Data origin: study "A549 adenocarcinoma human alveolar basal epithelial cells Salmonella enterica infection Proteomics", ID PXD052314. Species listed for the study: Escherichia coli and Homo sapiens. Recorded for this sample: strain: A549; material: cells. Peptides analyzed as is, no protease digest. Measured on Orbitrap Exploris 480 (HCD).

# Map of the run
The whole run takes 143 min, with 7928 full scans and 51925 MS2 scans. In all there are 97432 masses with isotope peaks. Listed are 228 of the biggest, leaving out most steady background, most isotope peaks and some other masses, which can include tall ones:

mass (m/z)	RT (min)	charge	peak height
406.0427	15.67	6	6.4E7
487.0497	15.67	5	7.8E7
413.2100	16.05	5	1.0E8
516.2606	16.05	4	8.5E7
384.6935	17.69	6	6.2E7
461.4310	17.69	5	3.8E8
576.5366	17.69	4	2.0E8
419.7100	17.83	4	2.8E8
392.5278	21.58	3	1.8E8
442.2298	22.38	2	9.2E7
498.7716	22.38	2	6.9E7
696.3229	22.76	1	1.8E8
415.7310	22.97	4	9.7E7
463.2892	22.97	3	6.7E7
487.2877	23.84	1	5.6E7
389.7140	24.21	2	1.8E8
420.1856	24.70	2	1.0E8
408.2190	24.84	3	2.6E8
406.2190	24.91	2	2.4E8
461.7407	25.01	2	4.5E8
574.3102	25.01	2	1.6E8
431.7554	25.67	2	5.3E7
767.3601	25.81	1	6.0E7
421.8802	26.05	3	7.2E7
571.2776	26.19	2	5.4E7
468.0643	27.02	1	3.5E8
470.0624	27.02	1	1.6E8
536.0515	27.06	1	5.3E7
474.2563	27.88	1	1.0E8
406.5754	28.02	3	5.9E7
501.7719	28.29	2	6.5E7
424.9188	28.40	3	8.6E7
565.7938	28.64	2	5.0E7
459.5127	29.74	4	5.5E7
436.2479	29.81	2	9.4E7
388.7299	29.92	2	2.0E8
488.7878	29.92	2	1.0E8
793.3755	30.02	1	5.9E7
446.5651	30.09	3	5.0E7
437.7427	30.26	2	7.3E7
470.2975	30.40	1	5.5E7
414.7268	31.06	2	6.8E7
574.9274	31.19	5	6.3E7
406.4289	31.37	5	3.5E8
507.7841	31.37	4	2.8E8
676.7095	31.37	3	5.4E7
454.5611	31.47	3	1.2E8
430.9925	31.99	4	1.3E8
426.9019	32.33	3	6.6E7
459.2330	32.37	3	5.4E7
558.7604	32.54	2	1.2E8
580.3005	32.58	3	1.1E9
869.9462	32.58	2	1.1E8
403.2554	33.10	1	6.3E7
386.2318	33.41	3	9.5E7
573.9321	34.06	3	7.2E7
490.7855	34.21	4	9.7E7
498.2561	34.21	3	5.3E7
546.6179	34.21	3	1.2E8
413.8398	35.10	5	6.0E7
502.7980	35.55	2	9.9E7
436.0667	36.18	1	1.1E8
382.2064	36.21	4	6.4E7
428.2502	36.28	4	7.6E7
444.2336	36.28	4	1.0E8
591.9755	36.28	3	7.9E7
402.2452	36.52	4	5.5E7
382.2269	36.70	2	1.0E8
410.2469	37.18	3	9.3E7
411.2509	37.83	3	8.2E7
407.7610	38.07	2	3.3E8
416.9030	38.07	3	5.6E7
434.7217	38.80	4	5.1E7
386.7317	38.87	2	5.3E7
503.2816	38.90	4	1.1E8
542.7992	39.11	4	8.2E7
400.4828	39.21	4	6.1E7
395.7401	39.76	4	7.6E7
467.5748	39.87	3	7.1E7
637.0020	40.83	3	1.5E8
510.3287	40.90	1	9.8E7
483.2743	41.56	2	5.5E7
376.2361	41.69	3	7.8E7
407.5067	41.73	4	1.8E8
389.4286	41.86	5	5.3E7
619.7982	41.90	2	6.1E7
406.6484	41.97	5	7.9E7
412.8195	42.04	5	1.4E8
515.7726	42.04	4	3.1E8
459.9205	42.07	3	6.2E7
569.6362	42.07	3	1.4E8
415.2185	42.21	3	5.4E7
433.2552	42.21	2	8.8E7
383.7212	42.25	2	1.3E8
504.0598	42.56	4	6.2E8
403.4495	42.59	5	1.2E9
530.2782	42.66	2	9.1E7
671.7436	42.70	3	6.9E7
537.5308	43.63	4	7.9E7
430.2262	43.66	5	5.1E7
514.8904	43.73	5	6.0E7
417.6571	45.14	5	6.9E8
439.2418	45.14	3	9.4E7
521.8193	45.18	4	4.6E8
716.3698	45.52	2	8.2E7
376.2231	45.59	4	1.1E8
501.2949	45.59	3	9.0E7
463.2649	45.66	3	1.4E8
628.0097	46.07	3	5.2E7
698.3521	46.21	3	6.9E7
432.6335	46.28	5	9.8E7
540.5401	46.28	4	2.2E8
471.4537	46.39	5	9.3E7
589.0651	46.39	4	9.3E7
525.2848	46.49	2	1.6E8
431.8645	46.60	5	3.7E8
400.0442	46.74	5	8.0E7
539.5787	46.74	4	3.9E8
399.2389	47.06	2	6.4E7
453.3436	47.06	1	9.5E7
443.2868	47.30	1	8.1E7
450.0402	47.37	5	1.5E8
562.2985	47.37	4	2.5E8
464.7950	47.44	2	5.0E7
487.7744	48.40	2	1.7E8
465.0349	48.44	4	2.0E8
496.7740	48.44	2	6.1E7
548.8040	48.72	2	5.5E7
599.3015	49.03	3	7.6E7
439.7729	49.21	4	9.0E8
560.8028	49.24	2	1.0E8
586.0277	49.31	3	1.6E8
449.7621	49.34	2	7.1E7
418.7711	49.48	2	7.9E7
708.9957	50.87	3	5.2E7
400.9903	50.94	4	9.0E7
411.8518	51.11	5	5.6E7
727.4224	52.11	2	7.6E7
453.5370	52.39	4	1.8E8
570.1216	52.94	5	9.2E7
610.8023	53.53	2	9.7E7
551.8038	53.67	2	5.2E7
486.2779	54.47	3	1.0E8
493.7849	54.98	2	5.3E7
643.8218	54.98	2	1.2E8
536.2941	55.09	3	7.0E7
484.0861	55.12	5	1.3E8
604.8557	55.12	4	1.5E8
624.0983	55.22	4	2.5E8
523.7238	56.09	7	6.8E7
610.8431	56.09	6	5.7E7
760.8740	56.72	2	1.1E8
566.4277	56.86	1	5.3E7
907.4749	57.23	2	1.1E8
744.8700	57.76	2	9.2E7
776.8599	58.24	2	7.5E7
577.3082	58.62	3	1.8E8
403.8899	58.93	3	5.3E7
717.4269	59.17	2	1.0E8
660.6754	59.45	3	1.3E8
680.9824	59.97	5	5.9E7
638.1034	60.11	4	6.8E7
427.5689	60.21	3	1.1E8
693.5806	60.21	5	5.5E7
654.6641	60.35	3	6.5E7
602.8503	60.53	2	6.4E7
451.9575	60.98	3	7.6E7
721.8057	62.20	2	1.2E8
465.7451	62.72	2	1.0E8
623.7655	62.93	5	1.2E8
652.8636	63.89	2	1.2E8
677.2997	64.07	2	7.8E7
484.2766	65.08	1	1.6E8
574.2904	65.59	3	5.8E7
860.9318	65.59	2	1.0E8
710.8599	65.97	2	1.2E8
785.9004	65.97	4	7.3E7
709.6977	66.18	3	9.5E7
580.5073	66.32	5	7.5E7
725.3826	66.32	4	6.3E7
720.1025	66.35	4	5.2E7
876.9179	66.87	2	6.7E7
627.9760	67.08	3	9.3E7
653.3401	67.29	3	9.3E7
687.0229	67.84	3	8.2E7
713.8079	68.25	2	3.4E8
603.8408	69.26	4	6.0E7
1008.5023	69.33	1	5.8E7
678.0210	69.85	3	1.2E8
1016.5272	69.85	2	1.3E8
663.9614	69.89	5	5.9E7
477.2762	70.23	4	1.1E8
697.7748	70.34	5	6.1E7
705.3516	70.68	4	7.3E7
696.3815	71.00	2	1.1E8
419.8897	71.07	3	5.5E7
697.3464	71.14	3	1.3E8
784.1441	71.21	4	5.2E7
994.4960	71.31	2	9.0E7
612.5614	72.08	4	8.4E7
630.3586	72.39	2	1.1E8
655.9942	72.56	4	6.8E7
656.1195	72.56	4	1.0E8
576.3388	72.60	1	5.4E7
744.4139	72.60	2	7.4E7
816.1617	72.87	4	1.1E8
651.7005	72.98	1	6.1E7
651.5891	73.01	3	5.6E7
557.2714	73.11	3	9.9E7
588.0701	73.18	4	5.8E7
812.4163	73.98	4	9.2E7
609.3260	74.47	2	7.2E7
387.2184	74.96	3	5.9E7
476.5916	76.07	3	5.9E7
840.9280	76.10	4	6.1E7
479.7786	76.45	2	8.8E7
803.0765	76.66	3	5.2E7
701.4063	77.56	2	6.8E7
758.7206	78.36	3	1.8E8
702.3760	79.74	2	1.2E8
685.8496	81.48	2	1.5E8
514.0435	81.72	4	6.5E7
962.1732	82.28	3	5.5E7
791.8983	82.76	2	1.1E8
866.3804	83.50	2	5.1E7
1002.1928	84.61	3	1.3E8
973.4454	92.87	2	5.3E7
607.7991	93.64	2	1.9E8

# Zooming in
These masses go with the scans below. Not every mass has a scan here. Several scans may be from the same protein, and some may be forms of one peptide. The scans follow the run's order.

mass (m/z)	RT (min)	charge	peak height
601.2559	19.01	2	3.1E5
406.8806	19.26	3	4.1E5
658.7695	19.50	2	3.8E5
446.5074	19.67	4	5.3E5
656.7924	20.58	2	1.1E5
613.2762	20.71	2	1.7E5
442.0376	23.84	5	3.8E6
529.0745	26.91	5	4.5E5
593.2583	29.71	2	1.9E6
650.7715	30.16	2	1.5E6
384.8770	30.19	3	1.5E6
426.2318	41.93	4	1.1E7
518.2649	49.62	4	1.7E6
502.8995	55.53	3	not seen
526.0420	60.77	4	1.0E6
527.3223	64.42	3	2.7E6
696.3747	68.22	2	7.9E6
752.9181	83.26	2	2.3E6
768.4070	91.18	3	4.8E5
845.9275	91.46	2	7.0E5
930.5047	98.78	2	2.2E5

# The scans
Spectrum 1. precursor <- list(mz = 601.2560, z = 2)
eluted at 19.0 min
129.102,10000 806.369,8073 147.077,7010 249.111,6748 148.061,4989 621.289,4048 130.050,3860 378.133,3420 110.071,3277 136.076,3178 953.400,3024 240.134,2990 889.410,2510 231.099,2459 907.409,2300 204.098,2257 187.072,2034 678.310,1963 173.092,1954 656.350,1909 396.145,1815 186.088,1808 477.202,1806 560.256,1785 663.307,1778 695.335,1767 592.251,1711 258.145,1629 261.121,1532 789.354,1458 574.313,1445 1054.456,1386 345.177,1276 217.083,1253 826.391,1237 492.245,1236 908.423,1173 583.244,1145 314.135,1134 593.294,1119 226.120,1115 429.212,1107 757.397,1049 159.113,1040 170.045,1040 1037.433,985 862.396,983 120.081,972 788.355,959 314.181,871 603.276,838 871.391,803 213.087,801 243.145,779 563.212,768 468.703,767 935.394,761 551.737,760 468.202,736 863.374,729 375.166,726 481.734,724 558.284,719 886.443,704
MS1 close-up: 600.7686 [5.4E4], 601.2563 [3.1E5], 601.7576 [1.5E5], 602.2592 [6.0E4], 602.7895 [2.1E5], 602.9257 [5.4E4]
Suggested sequence: KESFEGQM(+15.99)TE
Probability correct: 99%
Protein: Proteasome subunit alpha type-2 (PSMA2, P25787)
Fragment matches: 806.369 = b7; 249.111 = y2; 148.061 = y1; 621.289 = b5; 130.050 = y1-H2O; 378.133 = y3-H2O; 953.400 = b8; 240.134 = b2-H2O; 889.410 = b8-CH4SO; 231.099 = y2-H2O; 187.072 = int. EG; 678.310 = b6; 396.145 = y3; 186.088 = int. GQ; 477.202 = b8++; 592.251 = prec-H2O++; 258.145 = b2; 1054.456 = b9; 345.177 = b3; 217.083 = int. ES; 492.245 = b4; 593.294 = a5; 1037.433 = b9-NH3; 120.081 = immonium F; 788.355 = b7-H2O; 603.276 = b5-H2O; 563.212 = y5-H2O; 468.703 = b8-H2O++ isotope; 935.394 = b8-H2O; 468.202 = b8-H2O++
Likely interfering peptide: NKADYAYNGGQ/2 at m/z 600.77, with 147.077 = y1; 204.098 = y2; 243.145 = b2; 261.121 = y3; 314.181 = b3; 429.212 = b4; 663.307 = b6

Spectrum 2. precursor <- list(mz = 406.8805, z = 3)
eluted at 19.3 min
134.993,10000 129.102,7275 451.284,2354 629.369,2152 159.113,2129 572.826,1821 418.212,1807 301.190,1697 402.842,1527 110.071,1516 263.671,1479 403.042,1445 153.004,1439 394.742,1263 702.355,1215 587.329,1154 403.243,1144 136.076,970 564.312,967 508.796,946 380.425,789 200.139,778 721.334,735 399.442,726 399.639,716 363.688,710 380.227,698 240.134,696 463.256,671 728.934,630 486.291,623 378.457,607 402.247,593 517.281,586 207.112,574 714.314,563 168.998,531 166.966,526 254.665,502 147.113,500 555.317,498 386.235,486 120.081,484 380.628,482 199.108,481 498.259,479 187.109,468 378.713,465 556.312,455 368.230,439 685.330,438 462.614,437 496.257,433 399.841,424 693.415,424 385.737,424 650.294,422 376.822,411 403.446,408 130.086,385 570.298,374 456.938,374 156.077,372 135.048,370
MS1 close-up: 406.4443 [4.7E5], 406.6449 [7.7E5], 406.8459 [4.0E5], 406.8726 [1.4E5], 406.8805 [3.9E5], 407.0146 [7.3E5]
Suggested sequence: KMSAVDGQRQV
Probability correct: 90%
Protein: DNA mismatch repair protein Msh2 (MSH2, P43246)
Fragment matches: 418.212 = b4; 702.355 = y6; 587.329 = y5; 402.247 = y3; 517.281 = b5; 685.330 = y6-NH3; 570.298 = y5-NH3

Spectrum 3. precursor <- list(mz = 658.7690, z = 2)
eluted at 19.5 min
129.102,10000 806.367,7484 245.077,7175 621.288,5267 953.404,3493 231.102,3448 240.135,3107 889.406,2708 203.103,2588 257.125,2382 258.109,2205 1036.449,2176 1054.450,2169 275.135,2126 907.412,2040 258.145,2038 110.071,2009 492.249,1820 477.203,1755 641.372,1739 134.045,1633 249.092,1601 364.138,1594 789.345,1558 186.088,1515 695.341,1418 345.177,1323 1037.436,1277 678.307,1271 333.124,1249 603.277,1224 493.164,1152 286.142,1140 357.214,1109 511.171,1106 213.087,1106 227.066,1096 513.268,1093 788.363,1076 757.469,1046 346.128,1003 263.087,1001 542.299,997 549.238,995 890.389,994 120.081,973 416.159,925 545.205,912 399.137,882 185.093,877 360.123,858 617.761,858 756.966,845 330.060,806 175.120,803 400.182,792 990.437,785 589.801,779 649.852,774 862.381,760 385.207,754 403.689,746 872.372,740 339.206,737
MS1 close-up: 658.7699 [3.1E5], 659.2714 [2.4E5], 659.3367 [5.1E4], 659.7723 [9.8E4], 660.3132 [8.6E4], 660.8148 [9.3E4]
Against scan 1, the neutral mass is about 115.03 Da heavier. Recurring here: scan 1's b3, b4, b5, b6, b7, b8, b8++ and b9. Shifted by that mass: that scan's y1 to 263.087 (y2 here), y2 to 364.138 (y3 here), y3 to 511.171 (y4 here).
Suggested sequence: KESFEGQM(+15.99)TED
Probability correct: 99%
Protein: Proteasome subunit alpha type-2 (PSMA2, P25787)
Fragment matches: 806.367 = b7; 245.077 = y2-H2O; 621.288 = b5; 953.404 = b8; 240.135 = b2-H2O; 889.406 = b8-CH4SO; 1036.449 = b9-H2O; 1054.450 = b9; 258.145 = b2; 492.249 = b4; 477.203 = b8++; 134.045 = y1; 249.092 = int. M(+15.99)T; 364.138 = y3; 789.345 = b7-NH3; 186.088 = int. GQ; 345.177 = b3; 678.307 = b6; 333.124 = int. GQM(+15.99); 603.277 = b5-H2O; 493.164 = y4-H2O; 511.171 = y4; 788.363 = b7-H2O; 346.128 = y3-H2O; 263.087 = y2; 120.081 = immonium F; 403.689 = b7++

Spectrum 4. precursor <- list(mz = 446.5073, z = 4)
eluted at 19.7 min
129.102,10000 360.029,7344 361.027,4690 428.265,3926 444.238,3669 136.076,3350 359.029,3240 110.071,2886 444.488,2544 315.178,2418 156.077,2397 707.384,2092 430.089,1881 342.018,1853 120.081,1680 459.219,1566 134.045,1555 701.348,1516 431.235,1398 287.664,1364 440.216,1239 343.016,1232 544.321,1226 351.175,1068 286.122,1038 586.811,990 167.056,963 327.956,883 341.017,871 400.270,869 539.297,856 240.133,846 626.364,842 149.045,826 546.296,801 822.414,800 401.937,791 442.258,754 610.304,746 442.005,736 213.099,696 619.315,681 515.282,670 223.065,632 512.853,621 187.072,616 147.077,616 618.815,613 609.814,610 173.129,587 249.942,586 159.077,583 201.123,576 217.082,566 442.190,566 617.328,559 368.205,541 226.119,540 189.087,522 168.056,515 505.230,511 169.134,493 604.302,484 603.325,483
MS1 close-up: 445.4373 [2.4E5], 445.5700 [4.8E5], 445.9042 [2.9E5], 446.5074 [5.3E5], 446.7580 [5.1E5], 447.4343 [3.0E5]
Suggested sequence: RSALPTKTVKPVENKD
Probability correct: 99%
Protein: Zinc finger HIT domain-containing protein 3 (ZNHIT3, Q15649)
Fragment matches: 428.265 = b4; 315.178 = b3; 134.045 = y1; 701.348 = y6; 351.175 = y6++; 400.270 = a4; 626.364 = b6; 442.258 = prec-NH3++++; 442.005 = prec-H2O++++; 515.282 = y9++; 505.230 = y4; 604.302 = y5

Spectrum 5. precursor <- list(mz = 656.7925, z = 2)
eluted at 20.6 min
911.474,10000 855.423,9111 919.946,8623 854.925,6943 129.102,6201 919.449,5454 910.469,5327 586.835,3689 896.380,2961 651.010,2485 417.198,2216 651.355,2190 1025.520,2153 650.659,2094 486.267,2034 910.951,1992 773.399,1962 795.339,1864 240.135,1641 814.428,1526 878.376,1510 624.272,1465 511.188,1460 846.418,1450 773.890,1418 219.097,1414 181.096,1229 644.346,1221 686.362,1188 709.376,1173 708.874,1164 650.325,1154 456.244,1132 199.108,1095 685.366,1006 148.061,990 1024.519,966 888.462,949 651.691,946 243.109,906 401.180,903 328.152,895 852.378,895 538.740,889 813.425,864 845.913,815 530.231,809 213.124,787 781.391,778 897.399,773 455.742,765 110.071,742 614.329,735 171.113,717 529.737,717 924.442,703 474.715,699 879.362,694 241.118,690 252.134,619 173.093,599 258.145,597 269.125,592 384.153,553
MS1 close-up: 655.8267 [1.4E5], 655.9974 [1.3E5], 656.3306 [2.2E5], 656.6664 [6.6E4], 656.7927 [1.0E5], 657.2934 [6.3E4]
Suggested sequence: SGNHDIGNTPTAE
Probability correct: 90%
Protein: Serine/threonine-protein phosphatase CPPED1 (CPPED1, Q9BRF8)
Fragment matches: 896.380 = b9; 417.198 = y4; 795.339 = b8; 878.376 = b9-H2O; 624.272 = b6; 511.188 = b5; 219.097 = y2; 148.061 = y1; 538.740 = b11-H2O++; 110.071 = immonium H; 879.362 = b9-NH3

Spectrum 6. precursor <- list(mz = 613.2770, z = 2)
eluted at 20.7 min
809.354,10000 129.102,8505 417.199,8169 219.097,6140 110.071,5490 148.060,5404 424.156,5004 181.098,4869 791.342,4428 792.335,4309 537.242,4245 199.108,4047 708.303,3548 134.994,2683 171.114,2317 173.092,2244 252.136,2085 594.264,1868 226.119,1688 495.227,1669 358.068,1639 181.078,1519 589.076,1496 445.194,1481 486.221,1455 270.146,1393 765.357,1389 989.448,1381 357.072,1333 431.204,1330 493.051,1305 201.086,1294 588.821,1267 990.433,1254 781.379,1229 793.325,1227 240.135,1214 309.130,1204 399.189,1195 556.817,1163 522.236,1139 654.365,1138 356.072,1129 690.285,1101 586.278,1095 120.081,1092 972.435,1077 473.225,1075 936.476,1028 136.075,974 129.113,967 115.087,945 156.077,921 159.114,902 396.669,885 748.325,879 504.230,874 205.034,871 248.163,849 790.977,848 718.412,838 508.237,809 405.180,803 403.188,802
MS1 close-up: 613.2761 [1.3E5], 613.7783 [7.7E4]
Against scan 5, the neutral mass is about 87.03 Da lighter. Shared peaks include scan 5's y1, y2 and y4. Shifted by that mass: that scan's b5 to 424.156 (b4 here), b6 to 537.242 (b5 here), b8 to 708.303 (b7 here), b9 to 809.354 (b8 here).
Suggested sequence: GNHDIGNTPTAE
Probability correct: 99%
Protein: Serine/threonine-protein phosphatase CPPED1 (CPPED1, Q9BRF8)
Fragment matches: 809.354 = b8; 417.199 = y4; 219.097 = y2; 110.071 = immonium H; 148.060 = y1; 424.156 = b4; 181.098 = int. TP-H2O; 791.342 = b8-H2O; 537.242 = b5; 199.108 = int. TP; 708.303 = b7; 171.114 = int. IG; 173.092 = int. TA; 252.136 = int. PTA-H2O; 594.264 = b6; 495.227 = b10-H2O++; 445.194 = b9-NH3++; 270.146 = int. PTA; 989.448 = b10-H2O; 201.086 = y2-H2O; 990.433 = b10-NH3; 309.130 = b3; 399.189 = y4-H2O; 396.669 = b8-NH3++; 504.230 = b10++; 405.180 = b8++

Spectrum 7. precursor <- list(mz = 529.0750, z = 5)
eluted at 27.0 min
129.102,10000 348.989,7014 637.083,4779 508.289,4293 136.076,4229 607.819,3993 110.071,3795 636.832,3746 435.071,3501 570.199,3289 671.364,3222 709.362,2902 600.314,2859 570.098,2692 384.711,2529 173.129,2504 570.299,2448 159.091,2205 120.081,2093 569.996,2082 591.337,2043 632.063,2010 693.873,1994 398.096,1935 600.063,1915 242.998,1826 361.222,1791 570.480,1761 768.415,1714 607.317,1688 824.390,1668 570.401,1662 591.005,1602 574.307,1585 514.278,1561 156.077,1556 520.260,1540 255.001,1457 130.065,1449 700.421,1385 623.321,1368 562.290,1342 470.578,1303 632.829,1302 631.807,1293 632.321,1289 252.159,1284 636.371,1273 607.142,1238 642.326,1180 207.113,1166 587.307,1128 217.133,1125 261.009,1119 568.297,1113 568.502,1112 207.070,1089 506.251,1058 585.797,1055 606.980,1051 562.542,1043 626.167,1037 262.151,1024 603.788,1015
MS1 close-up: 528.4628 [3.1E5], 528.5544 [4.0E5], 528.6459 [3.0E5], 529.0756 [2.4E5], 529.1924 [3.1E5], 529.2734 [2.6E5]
Suggested sequence: PFTSRKPREDEKDGQAYKFVSR
Probability correct: 90%
Protein: Protein PALS2 (PALS2, Q9NZW5)
Fragment matches: 508.289 = y4; 136.076 = immonium Y; 607.819 = b10++; 120.081 = immonium F; 361.222 = y3; 642.326 = y16+++; 217.133 = a2; 585.797 = y10++; 262.151 = y2

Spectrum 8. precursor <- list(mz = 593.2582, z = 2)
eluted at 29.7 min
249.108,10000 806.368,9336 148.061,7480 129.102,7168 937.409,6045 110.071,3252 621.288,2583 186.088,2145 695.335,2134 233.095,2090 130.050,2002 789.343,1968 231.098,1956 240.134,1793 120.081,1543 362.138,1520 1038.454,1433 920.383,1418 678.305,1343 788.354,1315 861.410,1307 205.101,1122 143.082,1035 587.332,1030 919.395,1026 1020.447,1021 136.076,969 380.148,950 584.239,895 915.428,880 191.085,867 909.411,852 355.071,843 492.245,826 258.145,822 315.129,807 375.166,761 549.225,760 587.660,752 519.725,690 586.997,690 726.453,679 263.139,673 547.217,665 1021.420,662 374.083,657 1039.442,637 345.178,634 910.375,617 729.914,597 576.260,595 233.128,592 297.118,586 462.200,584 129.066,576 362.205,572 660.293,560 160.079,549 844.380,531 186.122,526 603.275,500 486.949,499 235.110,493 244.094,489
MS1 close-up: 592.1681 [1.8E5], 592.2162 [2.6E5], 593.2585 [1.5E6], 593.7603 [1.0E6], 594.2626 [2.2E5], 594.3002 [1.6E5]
Against scan 1, the neutral mass is about 16.00 Da lighter. Recurring here: that scan's b2, b3, b4, b5, b6, b7, y1 and y2. Shifted by that mass: scan 1's b8 to 937.409, b9 to 1038.454, y3 to 380.148.
Suggested sequence: KESFEGQMTE
Probability correct: 99%
Protein: Proteasome subunit alpha type-2 (PSMA2, P25787)
Fragment matches: 249.108 = y2; 806.368 = b7; 148.061 = y1; 937.409 = b8; 621.288 = b5; 186.088 = int. GQ; 233.095 = int. MT; 130.050 = y1-H2O; 789.343 = b7-NH3; 231.098 = y2-H2O; 240.134 = b2-H2O; 120.081 = immonium F; 362.138 = y3-H2O; 1038.454 = b9; 920.383 = b8-NH3; 678.305 = b6; 788.354 = b7-H2O; 205.101 = int. MT-CO; 919.395 = b8-H2O; 1020.447 = b9-H2O; 380.148 = y3; 909.411 = a8; 492.245 = b4; 258.145 = b2; 315.129 = int. EGQ; 547.217 = y5-H2O; 345.178 = b3; 297.118 = int. EGQ-H2O; 462.200 = int. FEGQ; 660.293 = b6-H2O; 603.275 = b5-H2O; 235.110 = int. SF

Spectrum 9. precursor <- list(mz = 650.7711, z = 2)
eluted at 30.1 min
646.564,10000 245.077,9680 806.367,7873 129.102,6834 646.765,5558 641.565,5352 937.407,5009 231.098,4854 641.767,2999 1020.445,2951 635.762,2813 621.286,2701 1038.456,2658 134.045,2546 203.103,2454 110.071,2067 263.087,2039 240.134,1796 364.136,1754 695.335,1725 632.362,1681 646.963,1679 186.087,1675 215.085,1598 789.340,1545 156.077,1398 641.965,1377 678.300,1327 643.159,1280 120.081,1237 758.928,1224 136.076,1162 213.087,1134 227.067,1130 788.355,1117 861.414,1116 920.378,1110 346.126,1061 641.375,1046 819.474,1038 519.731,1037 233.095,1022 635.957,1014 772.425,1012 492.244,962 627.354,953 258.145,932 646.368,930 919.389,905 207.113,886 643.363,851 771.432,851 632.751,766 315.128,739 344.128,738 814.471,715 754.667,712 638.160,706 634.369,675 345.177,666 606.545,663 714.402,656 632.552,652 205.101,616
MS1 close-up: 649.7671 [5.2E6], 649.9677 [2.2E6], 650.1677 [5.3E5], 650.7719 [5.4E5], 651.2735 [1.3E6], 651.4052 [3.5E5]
Against scan 3, the neutral mass is about 16.00 Da lighter. Recurring here: that scan's b2, b3, b4, b5, b7, y1, y2 and y3. Moved by the same mass: scan 3's b8 to 937.407, b9 to 1038.456.
Suggested sequence: KESFEGQMTED
Probability correct: 99%
Protein: Proteasome subunit alpha type-2 (PSMA2, P25787)
Fragment matches: 245.077 = y2-H2O; 806.367 = b7; 937.407 = b8; 231.098 = int. TE; 641.767 = prec-H2O++; 1020.445 = b9-H2O; 621.286 = b5; 1038.456 = b9; 134.045 = y1; 203.103 = int. TE-CO; 263.087 = y2; 240.134 = b2-H2O; 364.136 = y3; 186.087 = int. GQ; 215.085 = int. MT-H2O; 789.340 = b7-NH3; 120.081 = immonium F; 213.087 = int. TE-H2O; 788.355 = b7-H2O; 920.378 = b8-NH3; 346.126 = y3-H2O; 519.731 = b9++; 233.095 = int. MT; 492.244 = b4; 258.145 = b2; 919.389 = b8-H2O; 315.128 = int. EGQ; 345.177 = b3; 205.101 = int. MT-CO

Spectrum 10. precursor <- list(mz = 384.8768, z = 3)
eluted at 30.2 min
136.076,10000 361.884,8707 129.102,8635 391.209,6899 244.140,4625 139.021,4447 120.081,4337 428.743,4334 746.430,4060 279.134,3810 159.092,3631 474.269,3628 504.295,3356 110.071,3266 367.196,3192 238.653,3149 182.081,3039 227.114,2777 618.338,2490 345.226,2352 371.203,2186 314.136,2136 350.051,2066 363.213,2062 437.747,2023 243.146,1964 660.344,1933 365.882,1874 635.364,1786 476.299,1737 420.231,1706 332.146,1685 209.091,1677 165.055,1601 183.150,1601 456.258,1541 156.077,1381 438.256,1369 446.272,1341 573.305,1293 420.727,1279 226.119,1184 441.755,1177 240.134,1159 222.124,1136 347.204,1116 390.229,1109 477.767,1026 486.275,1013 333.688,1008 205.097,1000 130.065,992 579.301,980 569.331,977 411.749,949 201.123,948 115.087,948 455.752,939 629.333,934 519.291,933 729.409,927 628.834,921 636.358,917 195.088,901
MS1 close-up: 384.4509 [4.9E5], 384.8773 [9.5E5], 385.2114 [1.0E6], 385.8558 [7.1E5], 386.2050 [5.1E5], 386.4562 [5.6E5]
Suggested sequence: SRFLNKQPY
Probability correct: 99%
Protein: Lysosomal protective protein (CTSA, P10619)
Fragment matches: 136.076 = immonium Y; 391.209 = b3; 244.140 = b2; 120.081 = immonium F; 428.743 = b7-H2O++; 746.430 = b6; 279.134 = y2; 504.295 = b4; 182.081 = y1; 227.114 = b2-NH3; 618.338 = b5; 371.203 = int. NKQ; 363.213 = a3; 437.747 = b7++; 476.299 = a4; 477.767 = b8-NH3++; 486.275 = b8++; 729.409 = b6-NH3

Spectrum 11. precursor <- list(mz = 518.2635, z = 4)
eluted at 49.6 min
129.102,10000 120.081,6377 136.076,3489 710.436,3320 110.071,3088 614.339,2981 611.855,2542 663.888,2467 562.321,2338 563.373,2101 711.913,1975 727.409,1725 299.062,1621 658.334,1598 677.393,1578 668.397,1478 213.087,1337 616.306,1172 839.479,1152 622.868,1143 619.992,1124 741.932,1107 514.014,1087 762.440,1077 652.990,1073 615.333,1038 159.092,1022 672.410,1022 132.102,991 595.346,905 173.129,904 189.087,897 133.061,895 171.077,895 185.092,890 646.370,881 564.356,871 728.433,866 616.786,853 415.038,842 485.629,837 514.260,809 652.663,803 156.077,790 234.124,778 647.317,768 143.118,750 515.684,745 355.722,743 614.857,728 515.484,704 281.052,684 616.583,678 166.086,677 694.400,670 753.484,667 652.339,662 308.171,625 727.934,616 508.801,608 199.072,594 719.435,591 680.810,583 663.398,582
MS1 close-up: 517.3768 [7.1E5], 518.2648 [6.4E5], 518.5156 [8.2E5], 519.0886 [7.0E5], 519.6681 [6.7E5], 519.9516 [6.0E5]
Suggested sequence: PDQRSKFENEEFFRKL
Probability correct: 90%
Protein: Core-binding factor subunit beta (CBFB, Q13951)
Fragment matches: 120.081 = immonium F; 710.436 = y5; 563.373 = y4; 658.334 = y15+++; 213.087 = b2; 839.479 = y6; 619.992 = y14+++; 514.014 = prec-NH3++++; 132.102 = y1; 185.092 = a2; 355.722 = y5++; 680.810 = b11++

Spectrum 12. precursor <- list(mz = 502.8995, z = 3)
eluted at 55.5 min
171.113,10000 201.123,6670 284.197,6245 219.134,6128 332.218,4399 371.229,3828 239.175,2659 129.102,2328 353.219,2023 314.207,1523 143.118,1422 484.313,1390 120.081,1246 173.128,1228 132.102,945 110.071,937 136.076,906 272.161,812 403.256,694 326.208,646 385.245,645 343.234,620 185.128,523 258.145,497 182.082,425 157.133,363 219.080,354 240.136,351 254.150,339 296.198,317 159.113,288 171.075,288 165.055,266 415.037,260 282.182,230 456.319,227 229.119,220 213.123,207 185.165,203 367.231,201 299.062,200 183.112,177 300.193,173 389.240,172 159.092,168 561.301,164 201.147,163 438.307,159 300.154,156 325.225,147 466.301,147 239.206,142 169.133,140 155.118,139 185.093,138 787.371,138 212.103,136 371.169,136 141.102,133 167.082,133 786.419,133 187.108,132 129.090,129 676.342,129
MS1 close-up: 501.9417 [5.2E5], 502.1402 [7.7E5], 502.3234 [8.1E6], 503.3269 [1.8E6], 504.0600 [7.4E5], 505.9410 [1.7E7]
Suggested sequence: no confident match

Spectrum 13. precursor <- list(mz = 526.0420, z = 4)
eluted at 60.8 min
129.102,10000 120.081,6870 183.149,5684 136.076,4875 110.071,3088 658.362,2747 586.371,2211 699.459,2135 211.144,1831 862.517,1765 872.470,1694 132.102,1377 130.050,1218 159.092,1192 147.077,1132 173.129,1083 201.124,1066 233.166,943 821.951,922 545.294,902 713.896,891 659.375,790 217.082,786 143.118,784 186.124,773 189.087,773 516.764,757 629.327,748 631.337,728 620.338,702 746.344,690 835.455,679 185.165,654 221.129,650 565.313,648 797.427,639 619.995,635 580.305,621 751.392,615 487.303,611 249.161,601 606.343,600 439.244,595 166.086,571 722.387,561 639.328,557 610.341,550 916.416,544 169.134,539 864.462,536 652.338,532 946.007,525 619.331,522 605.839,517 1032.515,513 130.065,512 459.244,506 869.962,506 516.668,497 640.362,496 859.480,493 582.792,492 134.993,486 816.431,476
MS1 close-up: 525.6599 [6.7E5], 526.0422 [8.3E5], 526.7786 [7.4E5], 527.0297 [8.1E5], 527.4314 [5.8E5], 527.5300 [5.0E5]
Suggested sequence: PIFTSEHGEKLYLVRALQ
Probability correct: 90%
Protein: Cytoplasmic protein NCK2 (NCK2, O43639)
Fragment matches: 120.081 = immonium F; 183.149 = a2; 136.076 = immonium Y; 110.071 = immonium H; 586.371 = y5; 699.459 = y6; 211.144 = b2; 862.517 = y7; 872.470 = y15++; 130.050 = y1-NH3; 147.077 = y1; 821.951 = y14++; 217.082 = int. SE; 189.087 = int. TS; 487.303 = y4; 946.007 = y16++

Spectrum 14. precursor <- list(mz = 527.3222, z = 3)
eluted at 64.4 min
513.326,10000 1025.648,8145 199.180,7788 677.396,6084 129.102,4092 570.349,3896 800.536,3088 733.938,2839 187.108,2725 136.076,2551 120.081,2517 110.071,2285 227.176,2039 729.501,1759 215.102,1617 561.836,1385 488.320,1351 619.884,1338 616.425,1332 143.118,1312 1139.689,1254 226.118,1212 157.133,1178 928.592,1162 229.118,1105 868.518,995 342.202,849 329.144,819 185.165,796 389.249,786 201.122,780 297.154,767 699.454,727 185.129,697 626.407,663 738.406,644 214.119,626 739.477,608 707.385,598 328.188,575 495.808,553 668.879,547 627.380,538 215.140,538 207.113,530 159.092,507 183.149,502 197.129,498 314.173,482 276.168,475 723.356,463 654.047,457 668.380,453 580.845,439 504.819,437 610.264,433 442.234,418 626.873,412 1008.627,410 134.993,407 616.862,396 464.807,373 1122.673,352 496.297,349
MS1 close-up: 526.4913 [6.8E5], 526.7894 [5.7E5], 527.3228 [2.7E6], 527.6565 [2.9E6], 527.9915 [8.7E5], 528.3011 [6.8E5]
Suggested sequence: ILDVNPQALKVLRT
Probability correct: 99%
Protein: Protein PALS2 (PALS2, Q9NZW5)
Fragment matches: 513.326 = y9++; 1025.648 = y9; 199.180 = a2; 677.396 = y12++; 570.349 = y10++; 800.536 = y7; 733.938 = y13++; 187.108 = int. DV-CO; 227.176 = b2; 729.501 = y6; 215.102 = int. DV; 561.836 = y10-NH3++; 488.320 = y4; 619.884 = y11++; 1139.689 = y10; 226.118 = int. PQ; 157.133 = int. AL-CO; 928.592 = y8; 229.118 = int. LD; 342.202 = b3; 329.144 = int. DVN; 389.249 = y3; 201.122 = int. LD-CO; 297.154 = int. PQA; 185.129 = int. AL; 214.119 = int. VN; 328.188 = int. LDV; 668.879 = y12-NH3++; 276.168 = y2; 504.819 = y9-NH3++; 442.234 = int. LDVN; 1008.627 = y9-NH3; 464.807 = y8++; 1122.673 = y10-NH3

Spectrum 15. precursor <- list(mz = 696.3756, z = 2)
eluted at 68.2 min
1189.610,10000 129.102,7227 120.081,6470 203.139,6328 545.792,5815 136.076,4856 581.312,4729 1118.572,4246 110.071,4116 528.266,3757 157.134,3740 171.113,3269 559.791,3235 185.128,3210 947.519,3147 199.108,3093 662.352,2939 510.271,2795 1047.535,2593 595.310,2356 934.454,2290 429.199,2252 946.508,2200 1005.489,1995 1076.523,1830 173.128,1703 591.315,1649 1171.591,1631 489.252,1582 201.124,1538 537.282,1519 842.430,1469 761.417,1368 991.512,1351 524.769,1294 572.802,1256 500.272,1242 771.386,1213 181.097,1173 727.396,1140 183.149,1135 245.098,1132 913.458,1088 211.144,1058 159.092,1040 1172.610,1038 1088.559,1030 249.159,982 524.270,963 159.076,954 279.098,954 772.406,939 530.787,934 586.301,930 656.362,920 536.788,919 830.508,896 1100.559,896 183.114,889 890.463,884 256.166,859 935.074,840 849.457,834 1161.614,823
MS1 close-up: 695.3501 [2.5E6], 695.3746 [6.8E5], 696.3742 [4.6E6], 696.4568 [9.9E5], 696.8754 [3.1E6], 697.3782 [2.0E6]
Suggested sequence: TPTEVKDYLAAIA
Probability correct: 98%
Protein: Proteasome subunit alpha type-2 (PSMA2, P25787)
Fragment matches: 1189.610 = b11; 203.139 = y2; 136.076 = immonium Y; 1118.572 = b10; 528.266 = b5; 171.113 = a2; 559.791 = b10++; 185.128 = y2-H2O; 199.108 = b2; 1047.535 = b9; 595.310 = b11++; 934.454 = b8; 429.199 = b4; 1171.591 = b11-H2O; 500.272 = a5; 771.386 = b7; 181.097 = b2-H2O; 524.270 = b9++; 279.098 = int. DY; 586.301 = b11-H2O++; 656.362 = b6; 1100.559 = b10-H2O; 256.166 = y3-H2O; 1161.614 = a11

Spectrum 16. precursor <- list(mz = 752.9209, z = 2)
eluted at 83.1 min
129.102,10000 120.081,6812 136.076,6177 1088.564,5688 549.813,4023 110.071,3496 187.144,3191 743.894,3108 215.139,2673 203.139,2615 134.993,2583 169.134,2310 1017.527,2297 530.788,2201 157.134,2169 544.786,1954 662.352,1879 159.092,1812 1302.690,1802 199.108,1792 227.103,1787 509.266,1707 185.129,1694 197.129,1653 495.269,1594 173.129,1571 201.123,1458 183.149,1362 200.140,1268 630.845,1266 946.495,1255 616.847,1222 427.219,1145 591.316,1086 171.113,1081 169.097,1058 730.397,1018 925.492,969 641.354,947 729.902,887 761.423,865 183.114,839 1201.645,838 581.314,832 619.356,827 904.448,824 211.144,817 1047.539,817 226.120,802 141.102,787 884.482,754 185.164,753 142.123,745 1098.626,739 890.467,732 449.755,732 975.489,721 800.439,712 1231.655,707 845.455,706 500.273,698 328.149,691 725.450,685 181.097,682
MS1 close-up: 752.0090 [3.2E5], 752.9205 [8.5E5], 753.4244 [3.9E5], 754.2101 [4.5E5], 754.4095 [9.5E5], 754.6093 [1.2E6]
Against scan 15, this peptide measures about 113.09 Da heavier. Recurring here: that scan's y2. Moved by the same mass: scan 15's b5 to 641.354 (b6 here), b7 to 884.482 (b8 here), b8 to 1047.539 (b9 here), b10 to 1231.655 (b11 here), b11 to 1302.690 (b12 here).
Suggested sequence: LTPTEVKDYLAAIA
Probability correct: 70%
Protein: Proteasome subunit alpha type-2 (PSMA2, P25787), if the peptide is right
Fragment matches: 136.076 = immonium Y; 187.144 = a2; 215.139 = b2; 203.139 = y2; 1302.690 = b12; 185.129 = y2-H2O; 197.129 = b2-H2O; 641.354 = b6; 1047.539 = b9; 884.482 = b8; 1231.655 = b11

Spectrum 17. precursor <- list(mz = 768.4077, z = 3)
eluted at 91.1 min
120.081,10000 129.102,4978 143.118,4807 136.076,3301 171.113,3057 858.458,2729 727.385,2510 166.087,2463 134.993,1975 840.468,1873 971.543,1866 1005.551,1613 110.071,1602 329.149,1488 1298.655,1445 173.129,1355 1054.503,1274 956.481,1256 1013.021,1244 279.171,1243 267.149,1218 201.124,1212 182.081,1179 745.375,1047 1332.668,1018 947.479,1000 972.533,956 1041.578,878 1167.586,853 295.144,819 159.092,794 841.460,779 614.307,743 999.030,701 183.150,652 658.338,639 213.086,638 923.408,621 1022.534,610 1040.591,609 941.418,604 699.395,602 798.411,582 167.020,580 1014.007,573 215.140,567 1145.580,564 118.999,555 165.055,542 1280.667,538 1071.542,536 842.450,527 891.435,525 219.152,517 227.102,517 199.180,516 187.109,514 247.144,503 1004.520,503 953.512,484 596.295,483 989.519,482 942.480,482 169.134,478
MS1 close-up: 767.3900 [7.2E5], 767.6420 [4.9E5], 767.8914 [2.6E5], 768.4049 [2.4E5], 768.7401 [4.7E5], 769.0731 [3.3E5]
Suggested sequence: KAEDTISILPDDPRQMTLLF
Probability correct: 90%
Protein: Protein Churchill (CHURC1, Q8WUH1)
Fragment matches: 120.081 = immonium F; 858.458 = b8; 166.087 = y1; 971.543 = b9; 1005.551 = y8; 1298.655 = b12; 956.481 = b17++; 1013.021 = b18++; 279.171 = y2; 745.375 = b7; 1332.668 = y11; 947.479 = b17-H2O++; 614.307 = int. PRQMT; 658.338 = b6

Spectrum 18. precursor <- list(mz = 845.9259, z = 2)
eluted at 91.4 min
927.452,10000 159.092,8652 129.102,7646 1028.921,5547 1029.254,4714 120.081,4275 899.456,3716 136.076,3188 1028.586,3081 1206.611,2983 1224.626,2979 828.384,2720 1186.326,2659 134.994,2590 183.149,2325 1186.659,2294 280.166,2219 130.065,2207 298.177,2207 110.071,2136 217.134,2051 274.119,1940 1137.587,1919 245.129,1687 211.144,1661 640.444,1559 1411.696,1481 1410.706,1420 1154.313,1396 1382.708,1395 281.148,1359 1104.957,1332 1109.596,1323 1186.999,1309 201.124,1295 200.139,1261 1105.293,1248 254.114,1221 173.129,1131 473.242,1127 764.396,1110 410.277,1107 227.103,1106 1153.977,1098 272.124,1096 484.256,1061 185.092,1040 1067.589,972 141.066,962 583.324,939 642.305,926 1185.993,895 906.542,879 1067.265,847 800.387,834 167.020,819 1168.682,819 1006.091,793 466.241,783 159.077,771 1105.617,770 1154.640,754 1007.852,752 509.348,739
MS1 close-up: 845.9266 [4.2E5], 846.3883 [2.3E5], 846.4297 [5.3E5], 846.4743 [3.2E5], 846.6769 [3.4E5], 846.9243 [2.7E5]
Suggested sequence: RMEPQWVPISWVY
Probability correct: 99%
Protein: Protein PALS2 (PALS2, Q9NZW5)
Fragment matches: 927.452 = b7; 159.092 = immonium W; 899.456 = a7; 136.076 = immonium Y; 1206.611 = b10-H2O; 1224.626 = b10; 828.384 = b6; 280.166 = int. PIS-H2O; 298.177 = int. PIS; 1137.587 = b9; 1410.706 = b11; 1382.708 = a11; 281.148 = y2; 1109.596 = a9; 764.396 = y6; 484.256 = int. PISW; 583.324 = int. PISWV; 642.305 = b5; 800.387 = a6

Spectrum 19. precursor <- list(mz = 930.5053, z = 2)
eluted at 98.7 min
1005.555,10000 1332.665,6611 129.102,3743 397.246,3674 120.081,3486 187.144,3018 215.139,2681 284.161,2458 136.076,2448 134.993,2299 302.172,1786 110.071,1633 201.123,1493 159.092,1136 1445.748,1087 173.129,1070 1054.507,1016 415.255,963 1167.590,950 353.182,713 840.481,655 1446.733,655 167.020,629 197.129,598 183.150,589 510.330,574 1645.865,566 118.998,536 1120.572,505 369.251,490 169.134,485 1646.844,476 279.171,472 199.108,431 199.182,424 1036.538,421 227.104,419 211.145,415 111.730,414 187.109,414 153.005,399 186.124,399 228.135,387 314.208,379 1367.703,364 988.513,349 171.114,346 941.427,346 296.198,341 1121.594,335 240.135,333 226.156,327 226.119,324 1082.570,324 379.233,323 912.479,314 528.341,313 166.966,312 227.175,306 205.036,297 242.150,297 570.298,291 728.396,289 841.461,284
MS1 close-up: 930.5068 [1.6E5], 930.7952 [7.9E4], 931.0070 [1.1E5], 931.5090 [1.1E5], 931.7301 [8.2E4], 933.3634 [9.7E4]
Against scan 17, the neutral mass is about 443.21 Da lighter. Recurring here: scan 17's y2, y8 and y11. Moved by the same mass: scan 17's b6 to 215.139 (b2 here), b7 to 302.172 (b3 here), b8 to 415.255 (b4 here), b9 to 528.341 (b5 here).
Suggested sequence: TISILPDDPRQMTLLF
Probability correct: 90%
Protein: Protein Churchill (CHURC1, Q8WUH1)
Fragment matches: 1005.555 = y8; 1332.665 = y11; 397.246 = b4-H2O; 120.081 = immonium F; 187.144 = a2; 215.139 = b2; 284.161 = b3-H2O; 302.172 = b3; 201.123 = int. IS; 1445.748 = y12; 173.129 = int. IS-CO; 415.255 = b4; 197.129 = b2-H2O; 183.150 = int. LP-CO; 510.330 = b5-H2O; 1645.865 = y14; 279.171 = y2; 199.182 = int. IL-CO; 211.145 = int. LP; 314.208 = int. ISI; 1367.703 = b12; 296.198 = int. ISI-H2O; 528.341 = b5; 227.175 = int. IL

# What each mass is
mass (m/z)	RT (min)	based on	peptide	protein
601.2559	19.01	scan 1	KESFEGQM(+15.99)TE	PSMA2
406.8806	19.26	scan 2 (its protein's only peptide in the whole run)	KMSAVDGQRQV	MSH2 (rests on one peptide)
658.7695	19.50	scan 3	KESFEGQM(+15.99)TED	PSMA2
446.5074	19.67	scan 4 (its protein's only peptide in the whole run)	RSALPTKTVKPVENKD	ZNHIT3 (rests on one peptide)
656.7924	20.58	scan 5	SGNHDIGNTPTAE	CPPED1
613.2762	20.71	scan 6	GNHDIGNTPTAE	CPPED1
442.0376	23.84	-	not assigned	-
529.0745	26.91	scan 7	PFTSRKPREDEKDGQAYKFVSR	PALS2
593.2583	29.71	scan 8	KESFEGQMTE	PSMA2
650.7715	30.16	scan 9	KESFEGQMTED	PSMA2
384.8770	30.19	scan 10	SRFLNKQPY	CTSA
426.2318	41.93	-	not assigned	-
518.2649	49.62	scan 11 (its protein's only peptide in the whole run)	PDQRSKFENEEFFRKL	CBFB (rests on one peptide)
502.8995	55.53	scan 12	not assigned	-
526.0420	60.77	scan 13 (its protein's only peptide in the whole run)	PIFTSEHGEKLYLVRALQ	NCK2 (rests on one peptide)
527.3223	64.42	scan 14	ILDVNPQALKVLRT	PALS2
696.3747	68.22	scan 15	TPTEVKDYLAAIA	PSMA2
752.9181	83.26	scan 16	LTPTEVKDYLAAIA (uncertain)	PSMA2, if the peptide is right
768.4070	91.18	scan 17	KAEDTISILPDDPRQMTLLF	CHURC1
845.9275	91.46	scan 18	RMEPQWVPISWVY	PALS2
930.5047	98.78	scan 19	TISILPDDPRQMTLLF	CHURC1

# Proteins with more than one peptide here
- Scans 1, 3, 8, 9 and 15: 3 peptides of Proteasome subunit alpha type-2 (PSMA2, P25787). These scans cover residues 196-206 and 222-234 of its 234 residues. Scan 16 may belong here too.
- Scans 5 and 6: 2 peptides of Serine/threonine-protein phosphatase CPPED1 (CPPED1, Q9BRF8). These scans cover residues 125-137 of its 314 residues.
- Scans 7, 14 and 18: 3 peptides of Protein PALS2 (PALS2, Q9NZW5). These scans cover residues 371-392, 433-446 and 528-540 of its 540 residues.
- Scans 17 and 19: 2 peptides of Protein Churchill (CHURC1, Q8WUH1). These scans cover residues 93-112 of its 112 residues.